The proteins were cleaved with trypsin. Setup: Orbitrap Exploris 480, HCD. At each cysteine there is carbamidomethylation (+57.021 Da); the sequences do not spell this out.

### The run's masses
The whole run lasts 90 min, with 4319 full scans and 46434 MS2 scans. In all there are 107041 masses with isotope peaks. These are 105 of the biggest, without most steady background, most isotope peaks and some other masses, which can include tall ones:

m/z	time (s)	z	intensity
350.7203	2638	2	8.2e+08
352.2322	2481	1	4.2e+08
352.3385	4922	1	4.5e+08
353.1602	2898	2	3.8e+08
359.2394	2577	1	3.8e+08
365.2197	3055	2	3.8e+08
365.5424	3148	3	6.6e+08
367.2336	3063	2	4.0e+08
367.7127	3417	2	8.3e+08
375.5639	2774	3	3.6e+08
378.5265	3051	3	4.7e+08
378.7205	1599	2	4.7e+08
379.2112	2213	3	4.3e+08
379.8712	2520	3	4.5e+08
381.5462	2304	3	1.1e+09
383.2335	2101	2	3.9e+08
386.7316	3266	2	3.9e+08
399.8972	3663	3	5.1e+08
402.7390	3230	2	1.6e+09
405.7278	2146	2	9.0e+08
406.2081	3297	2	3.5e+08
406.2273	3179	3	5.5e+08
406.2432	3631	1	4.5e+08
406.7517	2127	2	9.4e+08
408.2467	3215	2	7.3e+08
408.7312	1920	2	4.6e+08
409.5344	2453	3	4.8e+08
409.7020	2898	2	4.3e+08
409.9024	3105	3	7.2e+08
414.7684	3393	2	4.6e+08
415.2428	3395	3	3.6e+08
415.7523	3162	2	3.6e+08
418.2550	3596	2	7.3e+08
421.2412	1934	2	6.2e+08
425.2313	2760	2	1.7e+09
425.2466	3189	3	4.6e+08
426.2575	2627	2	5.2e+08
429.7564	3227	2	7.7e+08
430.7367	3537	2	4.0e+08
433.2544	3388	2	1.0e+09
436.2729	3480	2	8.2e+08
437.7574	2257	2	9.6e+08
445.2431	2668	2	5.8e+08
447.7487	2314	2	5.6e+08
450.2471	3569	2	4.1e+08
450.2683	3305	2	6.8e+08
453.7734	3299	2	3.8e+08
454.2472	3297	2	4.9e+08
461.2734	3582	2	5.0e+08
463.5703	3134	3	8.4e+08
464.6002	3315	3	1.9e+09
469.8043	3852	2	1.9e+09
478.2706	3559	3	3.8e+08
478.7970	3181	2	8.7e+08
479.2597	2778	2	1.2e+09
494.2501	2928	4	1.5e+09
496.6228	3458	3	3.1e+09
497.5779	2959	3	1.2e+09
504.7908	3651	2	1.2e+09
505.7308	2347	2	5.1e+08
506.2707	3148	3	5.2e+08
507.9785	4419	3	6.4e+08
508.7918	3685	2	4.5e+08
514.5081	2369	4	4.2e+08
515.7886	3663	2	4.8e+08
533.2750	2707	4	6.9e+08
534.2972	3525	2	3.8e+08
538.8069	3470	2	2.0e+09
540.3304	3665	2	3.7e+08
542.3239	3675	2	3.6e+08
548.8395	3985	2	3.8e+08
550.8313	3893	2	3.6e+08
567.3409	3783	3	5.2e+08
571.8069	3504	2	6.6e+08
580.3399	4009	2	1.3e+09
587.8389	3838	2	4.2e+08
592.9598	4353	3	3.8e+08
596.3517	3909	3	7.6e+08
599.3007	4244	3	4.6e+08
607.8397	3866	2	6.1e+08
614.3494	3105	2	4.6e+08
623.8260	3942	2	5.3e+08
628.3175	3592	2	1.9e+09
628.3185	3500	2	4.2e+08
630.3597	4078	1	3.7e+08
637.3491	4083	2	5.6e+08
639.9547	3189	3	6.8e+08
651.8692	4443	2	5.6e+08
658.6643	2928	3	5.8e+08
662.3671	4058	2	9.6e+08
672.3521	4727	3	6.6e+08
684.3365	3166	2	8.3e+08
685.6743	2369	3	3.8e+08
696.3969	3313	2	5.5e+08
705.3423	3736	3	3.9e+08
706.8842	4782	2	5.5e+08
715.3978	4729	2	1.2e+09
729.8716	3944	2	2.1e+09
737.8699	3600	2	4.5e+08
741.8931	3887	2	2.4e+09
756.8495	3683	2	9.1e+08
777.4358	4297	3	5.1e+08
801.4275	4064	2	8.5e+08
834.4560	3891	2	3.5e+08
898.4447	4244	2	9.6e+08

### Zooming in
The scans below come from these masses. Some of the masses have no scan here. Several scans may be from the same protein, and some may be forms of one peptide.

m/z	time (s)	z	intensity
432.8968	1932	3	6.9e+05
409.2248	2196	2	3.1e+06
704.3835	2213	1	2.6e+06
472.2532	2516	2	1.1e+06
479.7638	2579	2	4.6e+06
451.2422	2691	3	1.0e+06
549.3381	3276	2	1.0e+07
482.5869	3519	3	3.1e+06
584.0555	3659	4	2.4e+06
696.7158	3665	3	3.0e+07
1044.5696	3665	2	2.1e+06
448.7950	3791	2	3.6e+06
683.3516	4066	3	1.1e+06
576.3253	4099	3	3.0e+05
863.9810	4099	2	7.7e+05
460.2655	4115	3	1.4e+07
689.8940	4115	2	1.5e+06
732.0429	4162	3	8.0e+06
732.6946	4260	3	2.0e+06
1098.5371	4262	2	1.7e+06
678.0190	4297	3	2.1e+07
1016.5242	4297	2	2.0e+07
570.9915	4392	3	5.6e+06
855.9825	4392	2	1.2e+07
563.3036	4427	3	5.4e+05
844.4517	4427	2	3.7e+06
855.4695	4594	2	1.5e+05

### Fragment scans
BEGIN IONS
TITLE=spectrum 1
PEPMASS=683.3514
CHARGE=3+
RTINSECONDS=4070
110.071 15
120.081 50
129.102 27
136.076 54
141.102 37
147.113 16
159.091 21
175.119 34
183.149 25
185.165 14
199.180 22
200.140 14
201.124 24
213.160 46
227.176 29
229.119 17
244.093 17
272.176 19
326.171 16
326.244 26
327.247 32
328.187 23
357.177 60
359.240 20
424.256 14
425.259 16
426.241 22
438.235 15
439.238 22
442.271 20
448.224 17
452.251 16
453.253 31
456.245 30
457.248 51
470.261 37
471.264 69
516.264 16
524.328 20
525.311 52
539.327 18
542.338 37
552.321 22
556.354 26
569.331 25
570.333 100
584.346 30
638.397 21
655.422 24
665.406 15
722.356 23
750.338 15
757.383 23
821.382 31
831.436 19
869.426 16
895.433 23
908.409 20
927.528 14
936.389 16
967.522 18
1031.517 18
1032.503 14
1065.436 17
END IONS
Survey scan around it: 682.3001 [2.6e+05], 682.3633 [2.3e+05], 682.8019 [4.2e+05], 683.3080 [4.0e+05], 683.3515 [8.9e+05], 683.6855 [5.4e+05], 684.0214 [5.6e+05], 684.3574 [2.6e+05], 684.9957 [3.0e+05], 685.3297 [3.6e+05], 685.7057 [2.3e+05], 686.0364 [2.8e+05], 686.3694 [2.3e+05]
Peptide call: VTITCEIISPIAM[+15.9949]EEGLR
Conf.: 90%
Runners-up: none
Marked peaks: 175.119 is y1, 201.124 is b2, 516.264 is y9^2, 750.338 is y6, 757.383 is y7-64, 821.382 is y7, 967.522 is y9-64, 1031.517 is y9

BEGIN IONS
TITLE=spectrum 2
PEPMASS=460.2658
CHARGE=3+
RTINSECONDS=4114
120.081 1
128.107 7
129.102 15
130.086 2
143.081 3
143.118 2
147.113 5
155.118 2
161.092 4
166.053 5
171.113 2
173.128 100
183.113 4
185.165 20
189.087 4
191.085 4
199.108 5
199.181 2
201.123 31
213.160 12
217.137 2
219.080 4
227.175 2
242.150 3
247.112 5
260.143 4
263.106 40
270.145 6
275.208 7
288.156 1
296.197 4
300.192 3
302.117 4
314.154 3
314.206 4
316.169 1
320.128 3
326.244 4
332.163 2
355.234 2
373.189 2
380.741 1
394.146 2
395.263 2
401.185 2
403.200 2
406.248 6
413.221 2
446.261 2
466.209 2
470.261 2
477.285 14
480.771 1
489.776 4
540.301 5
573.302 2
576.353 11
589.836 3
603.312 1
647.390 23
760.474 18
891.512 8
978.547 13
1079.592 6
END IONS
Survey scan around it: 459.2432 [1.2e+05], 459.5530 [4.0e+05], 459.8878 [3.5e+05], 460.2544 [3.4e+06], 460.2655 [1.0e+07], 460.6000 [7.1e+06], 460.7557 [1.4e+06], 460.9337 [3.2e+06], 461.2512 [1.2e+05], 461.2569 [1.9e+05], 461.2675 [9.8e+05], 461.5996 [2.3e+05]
Peptide call: SLVTSMLAVAMKK
Conf.: 99%
Runners-up: none
Marked peaks: 129.102 is y1-18, 130.086 is y1-17, 143.118 is internal AV-28, 147.113 is y1, 161.092 is internal TS-28, 171.113 is internal AV, 173.128 is a2, 183.113 is b2-18, 185.165 is internal LV-28, 189.087 is internal TS, 191.085 is internal SM-28, 201.123 is b2, 213.160 is internal LV, 219.080 is internal SM, 242.150 is internal AVA, 260.143 is internal MK, 270.145 is internal VTS-18, 275.208 is y2, 288.156 is internal VTS, 296.197 is internal LVT-18, 300.192 is b3, 302.117 is internal TSM-18, 314.154 is internal SML-18, 314.206 is internal LVT, 316.169 is internal MLA, 320.128 is internal TSM, 332.163 is internal SML, 355.234 is internal LAVA, 373.189 is internal AVAM, 380.741 is y7^2, 403.200 is internal SMLA, 406.248 is y3, 446.261 is y8^2, 470.261 is b5-18, 477.285 is y4, 480.771 is y9-18^2, 489.776 is y9^2, 540.301 is y10^2, 576.353 is y5, 589.836 is y11^2, 647.390 is y6, 760.474 is y7, 891.512 is y8, 978.547 is y9, 1079.592 is y10

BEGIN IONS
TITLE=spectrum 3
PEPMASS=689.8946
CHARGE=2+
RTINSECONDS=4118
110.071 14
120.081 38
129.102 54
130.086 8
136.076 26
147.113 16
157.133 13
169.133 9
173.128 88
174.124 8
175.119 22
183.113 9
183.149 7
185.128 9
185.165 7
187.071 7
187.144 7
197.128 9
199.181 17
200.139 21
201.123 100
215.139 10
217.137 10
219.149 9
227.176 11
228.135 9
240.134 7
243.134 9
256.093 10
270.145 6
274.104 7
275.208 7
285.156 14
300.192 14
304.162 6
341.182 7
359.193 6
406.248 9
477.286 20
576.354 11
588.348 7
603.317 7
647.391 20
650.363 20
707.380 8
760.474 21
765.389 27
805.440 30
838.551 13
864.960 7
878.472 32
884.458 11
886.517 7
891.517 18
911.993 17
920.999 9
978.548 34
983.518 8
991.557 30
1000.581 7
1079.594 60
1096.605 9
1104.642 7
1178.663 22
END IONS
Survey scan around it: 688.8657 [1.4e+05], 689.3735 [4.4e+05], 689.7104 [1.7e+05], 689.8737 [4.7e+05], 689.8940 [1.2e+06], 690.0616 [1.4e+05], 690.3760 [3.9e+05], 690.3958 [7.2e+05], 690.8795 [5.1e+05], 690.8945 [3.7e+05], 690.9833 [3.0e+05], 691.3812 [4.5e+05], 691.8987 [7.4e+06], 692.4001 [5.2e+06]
The same neutral mass as scan 2, at another charge and at about the same time. Shared peaks include that scan's y3, y4, y5, y6, y7, y8, y9 and y10.
Peptide call: SLVTSMLAVAMKK
Conf.: 99%
Runners-up: none
Marked peaks: 129.102 is y1-18, 130.086 is y1-17, 147.113 is y1, 157.133 is internal LA-28, 173.128 is a2, 183.113 is b2-18, 185.128 is internal LA, 201.123 is b2, 275.208 is y2, 300.192 is b3, 406.248 is y3, 477.286 is y4, 576.354 is y5, 647.391 is y6, 760.474 is y7, 891.517 is y8, 978.548 is y9, 1079.594 is y10, 1178.663 is y11

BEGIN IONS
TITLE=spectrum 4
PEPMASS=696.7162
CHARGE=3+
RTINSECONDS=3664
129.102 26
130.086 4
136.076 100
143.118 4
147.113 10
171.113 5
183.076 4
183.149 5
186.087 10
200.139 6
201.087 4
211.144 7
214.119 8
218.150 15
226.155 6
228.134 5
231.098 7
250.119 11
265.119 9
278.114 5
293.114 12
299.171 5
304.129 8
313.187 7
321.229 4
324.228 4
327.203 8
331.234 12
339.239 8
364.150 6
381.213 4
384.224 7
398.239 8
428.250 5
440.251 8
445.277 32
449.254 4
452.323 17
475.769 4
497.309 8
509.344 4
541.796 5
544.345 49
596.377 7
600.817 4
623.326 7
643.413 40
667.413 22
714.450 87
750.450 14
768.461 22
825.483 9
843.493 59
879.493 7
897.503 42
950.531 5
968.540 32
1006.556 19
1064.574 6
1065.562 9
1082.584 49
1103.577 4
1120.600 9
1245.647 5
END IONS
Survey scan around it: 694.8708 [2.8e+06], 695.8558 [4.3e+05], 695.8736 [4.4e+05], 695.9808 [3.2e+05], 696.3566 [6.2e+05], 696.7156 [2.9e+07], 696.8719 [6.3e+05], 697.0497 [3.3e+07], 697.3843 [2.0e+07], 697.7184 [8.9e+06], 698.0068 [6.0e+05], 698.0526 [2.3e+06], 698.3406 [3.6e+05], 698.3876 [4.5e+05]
Peptide call: KPLIGSATEANYEAVVNLAK
Conf.: 99%
Runners-up: none
Marked peaks: 129.102 is y1-18, 130.086 is y1-17, 136.076 is immonium Y, 143.118 is internal IG-28, 147.113 is y1, 171.113 is internal IG, 183.076 is internal EA-18, 183.149 is internal PL-28, 186.087 is internal AN, 200.139 is y2-18, 201.087 is internal EA, 211.144 is internal PL, 214.119 is internal VN, 218.150 is y2, 226.155 is b2, 228.134 is internal NL, 231.098 is internal TE, 250.119 is internal NY-28, 265.119 is internal YE-28, 278.114 is internal NY, 293.114 is internal YE, 299.171 is internal NLA, 313.187 is internal VVN, 321.229 is b3-18, 324.228 is internal PLI, 327.203 is internal VNL, 331.234 is y3, 339.239 is b3, 364.150 is internal YEA, 384.224 is internal AVVN, 398.239 is internal VNLA, 428.250 is y4-17, 440.251 is b9-18^2, 445.277 is y4, 449.254 is b9^2, 452.323 is b4, 475.769 is b10-18^2, 509.344 is b5, 541.796 is b11^2, 544.345 is y5, 596.377 is b6, 623.326 is b12^2, 643.413 is y6, 667.413 is b7, 714.450 is y7, 750.450 is b8-18, 768.461 is b8, 825.483 is y8-18, 843.493 is y8, 879.493 is b9-18, 897.503 is b9, 950.531 is b10-18, 968.540 is b10, 1006.556 is y9, 1064.574 is b11-18, 1065.562 is b11-17, 1082.584 is b11, 1103.577 is y10-17, 1120.600 is y10, 1245.647 is b12

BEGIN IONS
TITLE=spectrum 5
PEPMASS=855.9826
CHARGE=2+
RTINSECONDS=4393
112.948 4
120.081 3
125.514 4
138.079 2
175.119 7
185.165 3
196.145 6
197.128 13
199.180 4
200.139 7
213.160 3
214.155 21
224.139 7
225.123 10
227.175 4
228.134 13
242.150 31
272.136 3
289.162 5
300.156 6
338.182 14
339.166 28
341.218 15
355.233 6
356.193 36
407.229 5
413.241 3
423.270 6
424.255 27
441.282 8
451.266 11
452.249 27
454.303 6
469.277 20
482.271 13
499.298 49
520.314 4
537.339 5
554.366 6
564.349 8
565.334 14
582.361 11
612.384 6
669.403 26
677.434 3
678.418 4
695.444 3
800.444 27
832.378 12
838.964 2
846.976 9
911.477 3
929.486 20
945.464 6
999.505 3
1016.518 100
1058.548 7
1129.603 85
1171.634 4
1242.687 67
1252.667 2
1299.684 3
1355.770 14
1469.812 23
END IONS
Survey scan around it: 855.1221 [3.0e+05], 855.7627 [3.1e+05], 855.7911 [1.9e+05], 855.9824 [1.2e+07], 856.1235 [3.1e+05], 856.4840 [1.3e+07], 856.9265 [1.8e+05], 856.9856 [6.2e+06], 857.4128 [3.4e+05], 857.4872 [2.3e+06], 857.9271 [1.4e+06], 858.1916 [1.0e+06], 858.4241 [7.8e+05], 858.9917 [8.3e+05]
Peptide call: QLNILISEMGLPLNR
Conf.: 99%
Runners-up: none
Marked peaks: 175.119 is y1, 199.180 is internal IL-28, 200.139 is internal LN-28, 214.155 is a2, 224.139 is b2-18, 225.123 is b2-17, 227.175 is internal IL, 228.134 is internal LN, 242.150 is b2, 272.136 is y2-17, 289.162 is y2, 338.182 is b3-18, 339.166 is b3-17, 341.218 is internal LNI, 356.193 is b3, 441.282 is a4, 451.266 is b4-18, 452.249 is b4-17, 454.303 is internal LNIL, 469.277 is b4, 482.271 is y4-17, 499.298 is y4, 554.366 is a5, 564.349 is b5-18, 565.334 is b5-17, 582.361 is b5, 612.384 is y5, 669.403 is y6, 677.434 is b6-18, 678.418 is b6-17, 695.444 is b6, 800.444 is y7, 846.976 is precursor-18^2, 911.477 is y8-18, 929.486 is y8, 1016.518 is y9, 1129.603 is y10, 1242.687 is y11, 1355.770 is y12, 1469.812 is y13
Probable second peptide in the scan: ADLIQILLPDETQSR (2+), giving 300.156 is b3, 413.241 is b4, 832.378 is y7, 945.464 is y8, 1058.548 is y9, 1171.634 is y10, 1299.684 is y11

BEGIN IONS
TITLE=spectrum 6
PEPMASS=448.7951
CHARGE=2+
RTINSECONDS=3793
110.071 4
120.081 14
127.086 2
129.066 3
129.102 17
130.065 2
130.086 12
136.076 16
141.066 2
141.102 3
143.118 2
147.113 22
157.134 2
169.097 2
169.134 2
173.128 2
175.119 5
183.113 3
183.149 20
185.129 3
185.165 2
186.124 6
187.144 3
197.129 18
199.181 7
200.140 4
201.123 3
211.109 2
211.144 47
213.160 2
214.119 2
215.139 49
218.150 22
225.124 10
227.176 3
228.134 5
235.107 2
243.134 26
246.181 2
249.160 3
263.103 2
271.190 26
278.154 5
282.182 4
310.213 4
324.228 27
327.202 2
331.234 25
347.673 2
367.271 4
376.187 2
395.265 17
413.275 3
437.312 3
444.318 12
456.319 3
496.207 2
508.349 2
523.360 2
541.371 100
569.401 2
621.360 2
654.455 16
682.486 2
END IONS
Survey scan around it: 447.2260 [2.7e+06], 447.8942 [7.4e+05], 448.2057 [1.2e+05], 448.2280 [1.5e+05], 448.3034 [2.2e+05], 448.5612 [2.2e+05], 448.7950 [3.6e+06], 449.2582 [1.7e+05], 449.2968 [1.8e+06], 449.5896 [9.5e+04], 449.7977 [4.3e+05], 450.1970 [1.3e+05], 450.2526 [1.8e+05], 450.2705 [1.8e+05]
Peptide call: ELIPLIAK
Conf.: 99%
Runners-up: none
Marked peaks: 129.102 is y1-18, 130.086 is y1-17, 147.113 is y1, 157.134 is internal IA-28, 183.149 is internal IP-28, 185.129 is internal IA, 199.181 is internal LI-28, 200.140 is y2-18, 201.123 is y2-17, 211.144 is internal IP, 215.139 is a2, 218.150 is y2, 225.124 is b2-18, 227.176 is internal LI, 243.134 is b2, 271.190 is y5^2, 324.228 is internal LIP, 331.234 is y3, 395.265 is internal PLIA, 437.312 is internal LIPL, 444.318 is y4, 541.371 is y5, 654.455 is y6

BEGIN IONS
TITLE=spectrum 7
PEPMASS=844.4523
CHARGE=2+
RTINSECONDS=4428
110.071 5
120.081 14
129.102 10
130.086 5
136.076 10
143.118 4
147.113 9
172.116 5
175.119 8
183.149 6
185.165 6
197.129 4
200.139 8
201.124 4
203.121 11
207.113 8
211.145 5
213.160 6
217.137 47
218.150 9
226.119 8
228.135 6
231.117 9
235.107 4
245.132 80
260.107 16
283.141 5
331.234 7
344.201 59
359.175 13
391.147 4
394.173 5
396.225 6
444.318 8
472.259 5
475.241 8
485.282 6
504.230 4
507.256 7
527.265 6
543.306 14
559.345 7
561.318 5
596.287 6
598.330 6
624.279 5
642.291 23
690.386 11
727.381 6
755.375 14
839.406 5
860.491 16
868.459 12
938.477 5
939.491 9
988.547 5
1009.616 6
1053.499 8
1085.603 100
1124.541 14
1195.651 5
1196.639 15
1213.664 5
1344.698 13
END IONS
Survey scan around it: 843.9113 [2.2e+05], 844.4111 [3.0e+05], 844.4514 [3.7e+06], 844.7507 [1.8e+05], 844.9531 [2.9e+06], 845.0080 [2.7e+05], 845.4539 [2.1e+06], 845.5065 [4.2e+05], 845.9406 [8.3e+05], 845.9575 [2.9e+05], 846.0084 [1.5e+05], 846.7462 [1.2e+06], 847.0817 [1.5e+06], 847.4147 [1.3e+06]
Peptide call: MLVMQPQGLMDIIAK
Conf.: 99%
Runners-up: none
Marked peaks: 129.102 is y1-18, 130.086 is y1-17, 147.113 is y1, 185.165 is internal LV-28, 200.139 is y2-18, 201.124 is y2-17, 203.121 is internal VM-28, 213.160 is internal LV, 217.137 is a2, 218.150 is y2, 226.119 is internal QP, 231.117 is internal VM, 245.132 is b2, 260.107 is internal MQ, 283.141 is internal PQG, 331.234 is y3, 344.201 is b3, 359.175 is internal VMQ, 396.225 is internal PQGL, 444.318 is y4, 472.259 is internal LVMQ, 475.241 is b4, 527.265 is internal PQGLM, 543.306 is y10^2, 559.345 is y5, 598.330 is y11-18^2, 642.291 is internal PQGLMD, 690.386 is y6, 860.491 is y8, 988.547 is y9, 1085.603 is y10, 1195.651 is y11-18, 1196.639 is y11-17, 1213.664 is y11, 1344.698 is y12

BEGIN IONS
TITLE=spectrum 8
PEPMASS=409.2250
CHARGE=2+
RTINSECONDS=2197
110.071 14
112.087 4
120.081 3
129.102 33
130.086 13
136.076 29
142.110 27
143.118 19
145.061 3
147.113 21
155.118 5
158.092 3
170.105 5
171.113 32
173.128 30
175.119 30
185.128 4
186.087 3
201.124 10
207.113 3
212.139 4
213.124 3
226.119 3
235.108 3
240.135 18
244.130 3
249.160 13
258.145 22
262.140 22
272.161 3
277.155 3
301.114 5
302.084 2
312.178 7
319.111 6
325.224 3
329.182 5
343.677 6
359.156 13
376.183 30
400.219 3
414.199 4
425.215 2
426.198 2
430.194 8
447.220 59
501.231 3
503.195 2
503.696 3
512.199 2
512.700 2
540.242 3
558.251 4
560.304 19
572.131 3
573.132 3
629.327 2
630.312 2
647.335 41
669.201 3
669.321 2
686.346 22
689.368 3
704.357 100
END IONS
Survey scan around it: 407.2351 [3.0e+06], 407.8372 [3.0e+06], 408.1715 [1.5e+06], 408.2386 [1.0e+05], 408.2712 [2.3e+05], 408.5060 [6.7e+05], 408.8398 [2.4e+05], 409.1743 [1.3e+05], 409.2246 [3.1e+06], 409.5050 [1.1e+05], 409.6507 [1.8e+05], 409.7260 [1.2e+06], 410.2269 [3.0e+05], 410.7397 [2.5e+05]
Peptide call: LGSLANDK
Conf.: 99%
Runners-up: none
Marked peaks: 129.102 is y1-18, 130.086 is y1-17, 143.118 is a2, 145.061 is internal GS, 147.113 is y1, 158.092 is internal AN-28, 171.113 is b2, 173.128 is internal SL-28, 185.128 is internal LA, 186.087 is internal AN, 201.124 is internal SL, 240.135 is b3-18, 244.130 is y2-18, 258.145 is b3, 262.140 is y2, 272.161 is internal SLA, 301.114 is internal AND, 329.182 is internal GSLA, 343.677 is y7-18^2, 359.156 is y3-17, 376.183 is y3, 400.219 is precursor-18^2, 414.199 is internal LAND, 430.194 is y4-17, 447.220 is y4, 560.304 is y5, 629.327 is y6-18, 630.312 is y6-17, 647.335 is y6, 686.346 is y7-18, 704.357 is y7

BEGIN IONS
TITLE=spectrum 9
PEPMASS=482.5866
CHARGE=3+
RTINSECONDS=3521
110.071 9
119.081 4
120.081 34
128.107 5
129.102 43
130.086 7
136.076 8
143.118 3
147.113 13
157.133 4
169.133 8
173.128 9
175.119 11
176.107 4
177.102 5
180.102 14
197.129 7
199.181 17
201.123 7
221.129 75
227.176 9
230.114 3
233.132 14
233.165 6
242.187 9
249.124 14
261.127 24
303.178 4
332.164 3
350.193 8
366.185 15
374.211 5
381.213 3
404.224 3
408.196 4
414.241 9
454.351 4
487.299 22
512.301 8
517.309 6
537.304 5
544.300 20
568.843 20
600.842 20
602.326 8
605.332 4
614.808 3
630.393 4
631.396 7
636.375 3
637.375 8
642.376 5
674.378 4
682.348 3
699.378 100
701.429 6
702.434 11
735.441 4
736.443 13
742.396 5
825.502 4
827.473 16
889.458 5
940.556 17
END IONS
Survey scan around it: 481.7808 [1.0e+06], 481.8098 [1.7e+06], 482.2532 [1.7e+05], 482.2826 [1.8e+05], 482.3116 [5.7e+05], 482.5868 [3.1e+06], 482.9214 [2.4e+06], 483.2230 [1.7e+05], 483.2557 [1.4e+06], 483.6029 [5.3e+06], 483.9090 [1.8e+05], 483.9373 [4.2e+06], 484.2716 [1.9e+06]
Peptide call: VTQDIFHVEMVK
Conf.: 90%
Runners-up: none
Marked peaks: 110.071 is immonium H, 120.081 is immonium F, 129.102 is y1-18, 130.086 is y1-17, 147.113 is y1, 173.128 is a2, 201.123 is b2, 605.332 is y5, 614.808 is y10-17^2, 742.396 is y6, 889.458 is y7

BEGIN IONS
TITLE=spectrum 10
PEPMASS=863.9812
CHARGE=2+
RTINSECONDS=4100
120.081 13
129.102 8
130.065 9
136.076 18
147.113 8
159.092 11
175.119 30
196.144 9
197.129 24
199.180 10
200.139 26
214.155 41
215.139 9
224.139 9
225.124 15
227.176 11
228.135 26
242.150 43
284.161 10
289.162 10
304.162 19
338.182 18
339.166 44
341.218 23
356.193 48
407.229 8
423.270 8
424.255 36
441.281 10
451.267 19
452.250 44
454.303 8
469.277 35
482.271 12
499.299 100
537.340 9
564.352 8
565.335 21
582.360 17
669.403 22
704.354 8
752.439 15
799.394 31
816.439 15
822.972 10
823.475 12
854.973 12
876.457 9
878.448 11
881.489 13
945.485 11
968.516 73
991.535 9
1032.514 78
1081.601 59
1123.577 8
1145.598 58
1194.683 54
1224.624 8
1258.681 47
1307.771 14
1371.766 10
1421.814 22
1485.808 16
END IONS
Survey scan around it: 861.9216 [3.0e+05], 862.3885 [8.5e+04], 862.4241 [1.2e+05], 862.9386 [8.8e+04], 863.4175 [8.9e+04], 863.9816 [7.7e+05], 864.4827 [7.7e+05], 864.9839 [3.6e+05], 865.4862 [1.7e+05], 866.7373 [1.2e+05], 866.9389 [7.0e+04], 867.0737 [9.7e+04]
Against scan 5, this peptide measures about 16.00 Da heavier. Recurring here: scan 5's b2, b3, b4, b5, y1, y2, y4 and y6. Moved by the same mass: that scan's y7 to 816.439, y8 to 945.485, y9 to 1032.514, y10 to 1145.598, y11 to 1258.681.
Peptide call: QLNILISEM[+15.9949]GLPLNR
Conf.: 99%
Runners-up: none
Marked peaks: 175.119 is y1, 199.180 is internal IL-28, 200.139 is internal LN-28, 214.155 is a2, 224.139 is b2-18, 225.124 is b2-17, 227.176 is internal IL, 228.135 is internal LN, 242.150 is b2, 289.162 is y2, 338.182 is b3-18, 339.166 is b3-17, 341.218 is internal LNI, 356.193 is b3, 441.281 is a4, 451.267 is b4-18, 452.250 is b4-17, 454.303 is internal LNIL, 469.277 is b4, 482.271 is y4-17, 499.299 is y4, 564.352 is b5-18, 565.335 is b5-17, 582.360 is b5, 669.403 is y6, 752.439 is y7-64, 816.439 is y7, 854.973 is precursor-18^2, 881.489 is y8-64, 945.485 is y8, 968.516 is y9-64, 1032.514 is y9, 1081.601 is y10-64, 1145.598 is y10, 1194.683 is y11-64, 1258.681 is y11, 1307.771 is y12-64, 1371.766 is y12, 1421.814 is y13-64, 1485.808 is y13

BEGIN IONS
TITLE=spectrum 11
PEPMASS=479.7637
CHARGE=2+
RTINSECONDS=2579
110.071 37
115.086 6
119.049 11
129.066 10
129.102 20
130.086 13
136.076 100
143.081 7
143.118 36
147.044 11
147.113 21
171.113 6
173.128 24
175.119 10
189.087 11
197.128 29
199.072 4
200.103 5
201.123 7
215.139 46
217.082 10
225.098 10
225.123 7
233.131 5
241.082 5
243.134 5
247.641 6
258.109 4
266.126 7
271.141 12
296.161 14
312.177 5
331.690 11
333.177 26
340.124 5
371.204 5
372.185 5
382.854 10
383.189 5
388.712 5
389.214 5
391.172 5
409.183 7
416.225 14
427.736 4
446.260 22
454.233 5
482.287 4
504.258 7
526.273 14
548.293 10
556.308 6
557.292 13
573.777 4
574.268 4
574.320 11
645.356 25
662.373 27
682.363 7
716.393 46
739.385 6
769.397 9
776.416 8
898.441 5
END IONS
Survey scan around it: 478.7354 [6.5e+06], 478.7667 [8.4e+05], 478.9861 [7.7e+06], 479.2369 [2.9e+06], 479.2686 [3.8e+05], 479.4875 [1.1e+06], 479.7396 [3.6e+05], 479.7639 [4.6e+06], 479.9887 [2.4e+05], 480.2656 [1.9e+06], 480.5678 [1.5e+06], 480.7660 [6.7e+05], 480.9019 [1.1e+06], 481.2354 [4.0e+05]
Peptide call: EIAAQIGEK
Conf.: 99%
Runners-up: none
Marked peaks: 129.102 is y1-18, 130.086 is y1-17, 147.113 is y1, 215.139 is a2, 225.123 is b2-18, 243.134 is b2, 271.141 is internal AAQ, 296.161 is b3-18, 333.177 is y3, 446.260 is y4, 556.308 is y5-18, 557.292 is y5-17, 574.320 is y5, 645.356 is y6, 716.393 is y7
Probable second peptide in the scan: YPSHSILSEESGVHQNK (4+), giving 389.214 is y3, 526.273 is y4, 682.363 is y6, 769.397 is y7, 898.441 is y8

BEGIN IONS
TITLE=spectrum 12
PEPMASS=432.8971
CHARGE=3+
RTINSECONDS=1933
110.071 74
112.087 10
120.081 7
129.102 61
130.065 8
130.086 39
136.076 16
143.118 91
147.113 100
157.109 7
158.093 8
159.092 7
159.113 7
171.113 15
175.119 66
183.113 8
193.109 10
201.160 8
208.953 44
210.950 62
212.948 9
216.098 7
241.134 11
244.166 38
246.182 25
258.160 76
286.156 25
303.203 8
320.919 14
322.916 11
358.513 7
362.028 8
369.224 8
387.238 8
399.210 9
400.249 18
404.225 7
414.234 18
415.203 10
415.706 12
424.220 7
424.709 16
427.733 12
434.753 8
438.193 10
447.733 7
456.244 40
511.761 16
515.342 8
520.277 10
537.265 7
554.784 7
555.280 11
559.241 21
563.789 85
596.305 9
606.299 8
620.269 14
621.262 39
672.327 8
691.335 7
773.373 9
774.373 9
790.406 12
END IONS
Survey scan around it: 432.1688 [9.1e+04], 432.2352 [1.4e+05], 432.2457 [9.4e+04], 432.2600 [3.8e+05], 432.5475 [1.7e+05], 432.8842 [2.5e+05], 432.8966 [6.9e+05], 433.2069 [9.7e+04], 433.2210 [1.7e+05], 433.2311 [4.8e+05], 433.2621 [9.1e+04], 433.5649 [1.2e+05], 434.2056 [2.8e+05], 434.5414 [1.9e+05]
Peptide call: GISQGHSDALRR
Conf.: 99%
Runners-up: none
Marked peaks: 110.071 is immonium H, 112.087 is immonium R-17, 143.118 is a2, 157.109 is y1-18, 158.093 is y1-17, 171.113 is b2, 175.119 is y1, 427.733 is y7^2, 447.733 is y8-17^2, 456.244 is y8^2, 511.761 is y9-17^2, 515.342 is y4, 520.277 is y9^2, 554.784 is y10-18^2, 555.280 is y10-17^2, 563.789 is y10^2
Probable second peptide in the scan: HNATVTICHSR (3+), giving 399.210 is y3, 559.241 is y4, 672.327 is y5, 773.373 is y6

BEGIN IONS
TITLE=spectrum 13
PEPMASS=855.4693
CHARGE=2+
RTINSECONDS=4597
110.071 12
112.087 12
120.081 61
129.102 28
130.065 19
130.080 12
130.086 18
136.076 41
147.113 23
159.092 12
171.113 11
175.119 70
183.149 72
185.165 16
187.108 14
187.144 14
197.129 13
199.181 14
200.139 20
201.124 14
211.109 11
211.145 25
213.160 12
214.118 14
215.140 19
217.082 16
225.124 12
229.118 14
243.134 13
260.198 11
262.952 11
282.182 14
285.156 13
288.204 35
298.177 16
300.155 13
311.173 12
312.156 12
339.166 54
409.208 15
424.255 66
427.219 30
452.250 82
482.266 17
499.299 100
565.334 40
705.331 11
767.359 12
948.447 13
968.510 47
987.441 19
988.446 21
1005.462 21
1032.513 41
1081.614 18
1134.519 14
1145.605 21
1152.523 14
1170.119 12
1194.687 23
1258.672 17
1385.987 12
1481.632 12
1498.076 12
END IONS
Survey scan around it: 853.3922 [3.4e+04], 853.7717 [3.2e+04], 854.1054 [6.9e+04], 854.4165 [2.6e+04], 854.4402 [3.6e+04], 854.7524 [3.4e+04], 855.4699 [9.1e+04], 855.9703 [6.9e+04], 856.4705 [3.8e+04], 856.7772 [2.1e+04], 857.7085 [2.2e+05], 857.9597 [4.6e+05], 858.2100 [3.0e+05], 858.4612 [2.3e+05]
Against scan 10, the neutral mass is about 17.02 Da lighter. Shared peaks include that scan's y1, y4, y9, y10 and y11. Moved by the same mass: scan 10's b2 to 225.124, b3 to 339.166, b4 to 452.250, b5 to 565.334.
Peptide call: [-17.0265]-QLNILISEM[+15.9949]GLPLNR
Conf.: 98%
Runners-up: none
Marked peaks: 112.087 is immonium R-17, 175.119 is y1, 197.129 is a2, 225.124 is b2, 311.173 is a3, 339.166 is b3, 424.255 is a4, 452.250 is b4, 499.299 is y4, 565.334 is b5, 968.510 is y9-64, 1032.513 is y9, 1145.605 is y10, 1194.687 is y11-64, 1258.672 is y11

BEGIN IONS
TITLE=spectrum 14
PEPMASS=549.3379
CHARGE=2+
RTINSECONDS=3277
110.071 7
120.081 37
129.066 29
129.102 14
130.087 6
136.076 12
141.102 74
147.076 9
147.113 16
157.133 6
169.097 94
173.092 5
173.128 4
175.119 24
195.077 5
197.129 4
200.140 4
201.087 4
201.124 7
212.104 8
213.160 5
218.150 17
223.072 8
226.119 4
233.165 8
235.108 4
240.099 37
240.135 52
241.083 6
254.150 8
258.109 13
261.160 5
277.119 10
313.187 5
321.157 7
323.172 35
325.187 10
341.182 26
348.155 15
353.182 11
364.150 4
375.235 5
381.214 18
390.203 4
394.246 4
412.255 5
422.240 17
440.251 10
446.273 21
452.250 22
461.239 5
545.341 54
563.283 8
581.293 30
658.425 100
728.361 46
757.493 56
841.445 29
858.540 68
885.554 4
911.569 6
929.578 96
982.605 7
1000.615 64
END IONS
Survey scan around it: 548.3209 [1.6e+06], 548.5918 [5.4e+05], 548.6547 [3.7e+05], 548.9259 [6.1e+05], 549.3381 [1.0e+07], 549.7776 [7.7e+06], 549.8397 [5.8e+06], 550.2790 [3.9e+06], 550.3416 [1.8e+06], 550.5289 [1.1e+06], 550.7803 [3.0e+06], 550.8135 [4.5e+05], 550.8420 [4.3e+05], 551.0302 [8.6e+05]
Peptide call: PAATVIVATVR
Conf.: 99%
Runners-up: none
Marked peaks: 141.102 is a2, 169.097 is b2, 173.092 is internal AT, 173.128 is internal TV-28, 175.119 is y1, 201.124 is internal TV, 213.160 is internal VI, 240.135 is b3, 313.187 is a4, 323.172 is b4-18, 341.182 is b4, 375.235 is y3, 412.255 is a5, 422.240 is b5-18, 440.251 is b5, 446.273 is y4, 545.341 is y5, 658.425 is y6, 757.493 is y7, 858.540 is y8, 911.569 is y9-18, 929.578 is y9, 982.605 is y10-18, 1000.615 is y10

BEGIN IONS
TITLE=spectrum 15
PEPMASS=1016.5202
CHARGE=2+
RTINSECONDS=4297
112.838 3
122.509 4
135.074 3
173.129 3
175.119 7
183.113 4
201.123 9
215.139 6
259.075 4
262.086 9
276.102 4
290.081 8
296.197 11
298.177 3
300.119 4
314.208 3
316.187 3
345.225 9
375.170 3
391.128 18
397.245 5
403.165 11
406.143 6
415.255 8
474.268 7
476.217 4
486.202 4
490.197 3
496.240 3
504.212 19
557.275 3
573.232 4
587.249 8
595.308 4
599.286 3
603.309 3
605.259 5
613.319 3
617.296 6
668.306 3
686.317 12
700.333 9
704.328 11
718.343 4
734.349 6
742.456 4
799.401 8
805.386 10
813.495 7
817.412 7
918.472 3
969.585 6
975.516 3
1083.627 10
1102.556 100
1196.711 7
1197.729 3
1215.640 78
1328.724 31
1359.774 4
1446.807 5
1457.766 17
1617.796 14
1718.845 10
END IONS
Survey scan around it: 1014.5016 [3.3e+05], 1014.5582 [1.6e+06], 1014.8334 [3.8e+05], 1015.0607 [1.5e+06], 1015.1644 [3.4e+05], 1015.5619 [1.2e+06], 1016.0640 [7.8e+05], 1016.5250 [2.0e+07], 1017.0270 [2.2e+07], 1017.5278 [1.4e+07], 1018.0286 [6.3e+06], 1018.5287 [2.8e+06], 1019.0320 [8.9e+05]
Against scan 1, the neutral mass is about 16.01 Da lighter. Shared peaks include that scan's b2 and y1. Moved by the same mass: that scan's y7 to 805.386.
Peptide call: VTITCEIISPIAMEEGLR
Conf.: 90%
Runners-up: none
Marked peaks: 173.129 is a2, 175.119 is y1, 183.113 is b2-18, 201.123 is b2, 215.139 is internal TI, 262.086 is internal TC, 290.081 is internal CE, 296.197 is b3-18, 298.177 is internal ISP, 314.208 is b3, 316.187 is internal TIT, 345.225 is y3, 375.170 is internal ITC, 391.128 is internal TCE, 397.245 is b4-18, 403.165 is internal CEI, 415.255 is b4, 474.268 is y4, 476.217 is internal TITC, 504.212 is internal ITCE, 557.275 is b5-18, 603.309 is y5, 686.317 is b6-18, 704.328 is b6, 734.349 is y6, 799.401 is b7-18, 805.386 is y7, 817.412 is b7, 918.472 is y8, 1102.556 is y10, 1215.640 is y11, 1328.724 is y12, 1457.766 is y13, 1617.796 is y14, 1718.845 is y15

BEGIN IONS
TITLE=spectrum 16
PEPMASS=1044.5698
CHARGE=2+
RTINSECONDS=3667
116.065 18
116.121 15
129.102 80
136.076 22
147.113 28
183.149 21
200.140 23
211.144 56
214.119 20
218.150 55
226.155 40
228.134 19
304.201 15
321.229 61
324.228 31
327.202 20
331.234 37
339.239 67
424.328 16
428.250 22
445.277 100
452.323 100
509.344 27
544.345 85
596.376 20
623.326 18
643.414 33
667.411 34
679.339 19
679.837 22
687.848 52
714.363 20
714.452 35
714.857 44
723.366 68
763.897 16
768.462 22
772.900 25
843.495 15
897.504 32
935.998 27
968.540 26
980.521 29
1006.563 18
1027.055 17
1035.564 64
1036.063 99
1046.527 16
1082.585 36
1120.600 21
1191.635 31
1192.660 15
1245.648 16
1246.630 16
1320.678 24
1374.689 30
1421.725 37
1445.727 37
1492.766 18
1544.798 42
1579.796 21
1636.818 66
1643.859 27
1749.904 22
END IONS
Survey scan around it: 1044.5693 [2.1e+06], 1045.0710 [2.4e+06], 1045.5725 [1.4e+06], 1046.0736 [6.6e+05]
The same neutral mass as scan 4, in a different charge state and at about the same time. Shared peaks include that scan's y3, y4, y5, y6, y7, y8, y9 and y10.
Peptide call: KPLIGSATEANYEAVVNLAK
Conf.: 99%
Runners-up: none
Marked peaks: 129.102 is y1-18, 136.076 is immonium Y, 147.113 is y1, 183.149 is internal PL-28, 200.140 is y2-18, 211.144 is internal PL, 214.119 is internal VN, 218.150 is y2, 226.155 is b2, 228.134 is internal NL, 321.229 is b3-18, 324.228 is internal PLI, 327.202 is internal VNL, 331.234 is y3, 339.239 is b3, 424.328 is a4, 428.250 is y4-17, 445.277 is y4, 452.323 is b4, 509.344 is b5, 544.345 is y5, 596.376 is b6, 623.326 is b12^2, 643.414 is y6, 667.411 is b7, 679.339 is b13-17^2, 679.837 is b13-17^2 13C, 687.848 is b13^2, 714.363 is b14-18^2, 714.452 is y7, 714.857 is b14-17^2, 723.366 is b14^2, 763.897 is b15-18^2, 768.462 is b8, 772.900 is b15^2, 843.495 is y8, 897.504 is b9, 935.998 is b18^2, 968.540 is b10, 980.521 is y19^2, 1006.563 is y9, 1035.564 is precursor-18^2, 1036.063 is precursor-17^2, 1082.585 is b11, 1120.600 is y10, 1191.635 is y11, 1245.648 is b12, 1320.678 is y12, 1374.689 is b13, 1421.725 is y13, 1445.727 is b14, 1492.766 is y14, 1544.798 is b15, 1579.796 is y15, 1636.818 is y16, 1643.859 is b16, 1749.904 is y17

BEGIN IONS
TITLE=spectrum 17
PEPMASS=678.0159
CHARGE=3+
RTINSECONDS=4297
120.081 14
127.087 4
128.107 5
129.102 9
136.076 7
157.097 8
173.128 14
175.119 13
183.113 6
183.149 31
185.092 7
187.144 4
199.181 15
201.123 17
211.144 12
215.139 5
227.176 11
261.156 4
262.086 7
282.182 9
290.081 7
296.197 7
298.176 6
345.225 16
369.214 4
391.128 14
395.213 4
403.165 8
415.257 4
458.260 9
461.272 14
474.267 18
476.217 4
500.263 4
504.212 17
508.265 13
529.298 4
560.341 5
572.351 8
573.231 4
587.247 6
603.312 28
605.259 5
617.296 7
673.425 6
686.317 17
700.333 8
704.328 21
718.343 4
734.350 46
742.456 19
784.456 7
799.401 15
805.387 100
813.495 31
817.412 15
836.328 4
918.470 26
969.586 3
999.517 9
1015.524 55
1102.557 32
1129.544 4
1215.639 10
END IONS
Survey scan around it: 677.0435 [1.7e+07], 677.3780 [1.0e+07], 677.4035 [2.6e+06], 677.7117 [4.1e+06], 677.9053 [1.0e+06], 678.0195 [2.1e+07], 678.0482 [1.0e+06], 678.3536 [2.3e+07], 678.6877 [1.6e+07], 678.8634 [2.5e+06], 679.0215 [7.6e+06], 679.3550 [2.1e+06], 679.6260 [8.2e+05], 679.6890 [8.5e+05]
Same neutral mass as scan 15, in a different charge state and at about the same time. Recurring here: that scan's y3, y4, y5, y6, y7, y8, y10 and y11.
Peptide call: VTITCEIISPIAMEEGLR
Conf.: 90%
Runners-up: none
Marked peaks: 157.097 is internal SP-28, 173.128 is a2, 175.119 is y1, 183.113 is b2-18, 183.149 is internal PI-28, 185.092 is internal SP, 187.144 is internal TI-28, 199.181 is internal II-28, 201.123 is b2, 211.144 is internal PI, 215.139 is internal TI, 227.176 is internal II, 262.086 is internal TC, 282.182 is internal PIA, 290.081 is internal CE, 296.197 is b3-18, 298.176 is internal ISP, 345.225 is y3, 369.214 is internal SPIA, 391.128 is internal TCE, 403.165 is internal CEI, 415.257 is b4, 474.267 is y4, 476.217 is internal TITC, 504.212 is internal ITCE, 508.265 is y9^2, 603.312 is y5, 686.317 is b6-18, 704.328 is b6, 734.350 is y6, 799.401 is b7-18, 805.387 is y7, 817.412 is b7, 918.470 is y8, 999.517 is b9-18, 1015.524 is y9, 1102.557 is y10, 1215.639 is y11

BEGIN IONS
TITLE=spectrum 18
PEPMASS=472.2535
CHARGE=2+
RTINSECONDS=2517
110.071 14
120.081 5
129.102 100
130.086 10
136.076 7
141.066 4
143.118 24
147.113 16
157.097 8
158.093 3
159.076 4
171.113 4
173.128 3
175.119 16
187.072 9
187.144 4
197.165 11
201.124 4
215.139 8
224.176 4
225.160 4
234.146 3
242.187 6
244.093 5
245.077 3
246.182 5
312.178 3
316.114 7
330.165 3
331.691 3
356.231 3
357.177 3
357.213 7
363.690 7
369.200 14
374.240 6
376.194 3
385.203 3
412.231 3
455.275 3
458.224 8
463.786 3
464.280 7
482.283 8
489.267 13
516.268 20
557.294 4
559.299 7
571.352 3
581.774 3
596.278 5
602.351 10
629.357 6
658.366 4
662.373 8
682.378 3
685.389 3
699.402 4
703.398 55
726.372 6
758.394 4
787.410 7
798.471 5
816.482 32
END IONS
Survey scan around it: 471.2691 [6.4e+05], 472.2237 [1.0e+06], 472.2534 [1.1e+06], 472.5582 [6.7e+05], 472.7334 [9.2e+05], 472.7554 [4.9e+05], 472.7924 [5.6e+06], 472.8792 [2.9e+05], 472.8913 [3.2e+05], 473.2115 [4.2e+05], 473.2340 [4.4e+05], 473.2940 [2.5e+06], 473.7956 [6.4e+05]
Peptide call: GVEVFGHAK
Conf.: 85%
Runners-up: none
Marked peaks: 110.071 is immonium H, 120.081 is immonium F, 129.102 is a2, 130.086 is y1-17, 147.113 is y1, 157.097 is b2, 201.124 is y2-17, 412.231 is y4, 559.299 is y5, 658.366 is y6, 787.410 is y7

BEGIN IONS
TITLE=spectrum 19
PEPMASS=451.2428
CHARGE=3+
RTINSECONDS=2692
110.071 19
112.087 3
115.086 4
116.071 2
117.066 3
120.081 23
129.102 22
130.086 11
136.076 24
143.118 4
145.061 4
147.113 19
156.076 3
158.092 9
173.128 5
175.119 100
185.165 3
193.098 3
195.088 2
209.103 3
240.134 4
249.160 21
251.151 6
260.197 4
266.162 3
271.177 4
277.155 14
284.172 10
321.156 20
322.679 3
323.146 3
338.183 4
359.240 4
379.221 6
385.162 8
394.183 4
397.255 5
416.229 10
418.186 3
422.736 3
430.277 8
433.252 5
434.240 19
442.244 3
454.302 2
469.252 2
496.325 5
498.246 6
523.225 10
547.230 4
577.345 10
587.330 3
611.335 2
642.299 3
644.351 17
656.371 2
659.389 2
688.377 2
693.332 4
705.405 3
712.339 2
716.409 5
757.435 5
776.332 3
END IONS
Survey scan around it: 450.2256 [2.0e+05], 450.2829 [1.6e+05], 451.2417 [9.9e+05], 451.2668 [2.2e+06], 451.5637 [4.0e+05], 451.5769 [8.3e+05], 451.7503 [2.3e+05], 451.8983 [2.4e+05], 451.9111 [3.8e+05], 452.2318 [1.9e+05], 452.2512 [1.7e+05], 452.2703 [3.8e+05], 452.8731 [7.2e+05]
Peptide call: ANHAEIGYVLHK
Conf.: 99%
Runners-up: none
Marked peaks: 110.071 is immonium H, 129.102 is y1-18, 130.086 is y1-17, 136.076 is immonium Y, 147.113 is y1, 158.092 is a2, 266.162 is y2-18, 284.172 is y2, 323.146 is b3, 394.183 is b4, 397.255 is y3, 496.325 is y4, 523.225 is b5, 659.389 is y5, 693.332 is b7, 716.409 is y6

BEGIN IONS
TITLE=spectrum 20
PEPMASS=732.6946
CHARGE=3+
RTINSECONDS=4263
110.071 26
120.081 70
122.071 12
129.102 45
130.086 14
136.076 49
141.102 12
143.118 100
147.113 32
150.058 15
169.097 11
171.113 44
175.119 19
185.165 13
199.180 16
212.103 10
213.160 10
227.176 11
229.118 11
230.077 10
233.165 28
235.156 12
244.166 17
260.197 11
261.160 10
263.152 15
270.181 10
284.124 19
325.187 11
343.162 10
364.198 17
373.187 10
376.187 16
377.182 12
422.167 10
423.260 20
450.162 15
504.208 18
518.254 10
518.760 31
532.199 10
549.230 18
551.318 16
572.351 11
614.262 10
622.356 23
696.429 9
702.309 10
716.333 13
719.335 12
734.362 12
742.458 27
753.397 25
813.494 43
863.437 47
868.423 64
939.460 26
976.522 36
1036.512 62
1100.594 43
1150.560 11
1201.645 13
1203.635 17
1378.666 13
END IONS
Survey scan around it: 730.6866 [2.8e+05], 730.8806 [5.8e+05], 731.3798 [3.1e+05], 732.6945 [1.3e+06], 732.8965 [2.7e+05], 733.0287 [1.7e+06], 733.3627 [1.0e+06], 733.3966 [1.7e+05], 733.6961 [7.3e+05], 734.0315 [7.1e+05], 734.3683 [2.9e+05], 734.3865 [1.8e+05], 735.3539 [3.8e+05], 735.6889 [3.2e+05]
Peptide call: GIVGDNYVLDNPADMAQYLK
Conf.: 99%
Runners-up: none
Marked peaks: 129.102 is y1-18, 130.086 is y1-17, 136.076 is immonium Y, 141.102 is internal PA-28, 143.118 is a2, 147.113 is y1, 169.097 is internal PA, 171.113 is b2, 185.165 is internal IV-28, 212.103 is internal NP, 213.160 is internal IV, 229.118 is internal LD, 230.077 is internal DN, 260.197 is y2, 270.181 is b3, 284.124 is internal PAD, 343.162 is internal LDN, 377.182 is internal NYV, 423.260 is y3, 450.162 is internal GDNY, 518.760 is y9^2, 551.318 is y4, 614.262 is internal PADMAQ, 622.356 is y5, 702.309 is b7-17, 719.335 is b7, 753.397 is y6, 868.423 is y7, 939.460 is y8, 1036.512 is y9, 1150.560 is y10, 1378.666 is y12

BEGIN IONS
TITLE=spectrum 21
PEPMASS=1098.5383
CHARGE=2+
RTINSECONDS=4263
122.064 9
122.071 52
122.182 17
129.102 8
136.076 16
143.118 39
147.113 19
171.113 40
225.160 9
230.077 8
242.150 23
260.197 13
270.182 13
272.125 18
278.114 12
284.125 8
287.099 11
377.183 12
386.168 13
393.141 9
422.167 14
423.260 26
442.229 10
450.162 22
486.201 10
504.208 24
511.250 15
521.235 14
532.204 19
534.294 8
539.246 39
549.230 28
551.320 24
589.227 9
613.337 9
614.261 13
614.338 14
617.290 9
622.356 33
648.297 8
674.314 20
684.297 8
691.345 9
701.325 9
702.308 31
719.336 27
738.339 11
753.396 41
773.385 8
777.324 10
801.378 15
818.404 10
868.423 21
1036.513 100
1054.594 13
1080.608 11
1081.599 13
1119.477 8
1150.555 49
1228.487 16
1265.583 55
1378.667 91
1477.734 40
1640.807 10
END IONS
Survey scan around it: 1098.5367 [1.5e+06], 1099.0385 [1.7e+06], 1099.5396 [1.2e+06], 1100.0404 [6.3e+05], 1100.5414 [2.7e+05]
The same neutral mass as scan 20, at another charge and at about the same time. The peaks in common include scan 20's y3, y4, y5, y6, y7, y9, y10 and y12.
Peptide call: GIVGDNYVLDNPADMAQYLK
Conf.: 99%
Runners-up: none
Marked peaks: 129.102 is y1-18, 136.076 is immonium Y, 143.118 is a2, 147.113 is y1, 171.113 is b2, 230.077 is internal DN, 260.197 is y2, 270.182 is b3, 272.125 is internal VGD, 278.114 is internal NY, 284.125 is internal PAD, 287.099 is internal GDN, 377.183 is internal NYV, 386.168 is internal VGDN, 393.141 is internal DNY, 423.260 is y3, 442.229 is b5, 450.162 is internal GDNY, 486.201 is internal PADMA, 534.294 is y4-17, 539.246 is b6-17, 551.320 is y4, 614.261 is internal PADMAQ, 622.356 is y5, 691.345 is a7, 701.325 is b7-18, 702.308 is b7-17, 719.336 is b7, 753.396 is y6, 801.378 is b8-17, 818.404 is b8, 868.423 is y7, 1036.513 is y9, 1150.555 is y10, 1265.583 is y11, 1378.667 is y12, 1477.734 is y13, 1640.807 is y14

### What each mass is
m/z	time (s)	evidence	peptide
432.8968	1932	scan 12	GISQGHSDALRR
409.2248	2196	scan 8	LGSLANDK
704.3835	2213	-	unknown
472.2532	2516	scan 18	GVEVFGHAK
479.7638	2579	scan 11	EIAAQIGEK
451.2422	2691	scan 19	ANHAEIGYVLHK
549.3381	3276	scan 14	PAATVIVATVR
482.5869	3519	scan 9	VTQDIFHVEMVK
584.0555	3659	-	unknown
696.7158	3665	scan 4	KPLIGSATEANYEAVVNLAK
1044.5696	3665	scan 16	KPLIGSATEANYEAVVNLAK
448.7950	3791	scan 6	ELIPLIAK
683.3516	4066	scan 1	VTITCEIISPIAM[+15.9949]EEGLR
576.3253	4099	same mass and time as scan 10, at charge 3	QLNILISEM[+15.9949]GLPLNR
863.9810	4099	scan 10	QLNILISEM[+15.9949]GLPLNR
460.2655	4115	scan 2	SLVTSMLAVAMKK
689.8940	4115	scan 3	SLVTSMLAVAMKK
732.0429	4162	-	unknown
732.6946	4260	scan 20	GIVGDNYVLDNPADMAQYLK
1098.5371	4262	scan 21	GIVGDNYVLDNPADMAQYLK
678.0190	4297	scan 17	VTITCEIISPIAMEEGLR
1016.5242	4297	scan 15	VTITCEIISPIAMEEGLR
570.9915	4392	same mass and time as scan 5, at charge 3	QLNILISEMGLPLNR
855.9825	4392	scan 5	QLNILISEMGLPLNR
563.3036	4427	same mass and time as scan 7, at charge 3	MLVMQPQGLMDIIAK
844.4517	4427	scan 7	MLVMQPQGLMDIIAK
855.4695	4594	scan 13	[-17.0265]-QLNILISEM[+15.9949]GLPLNR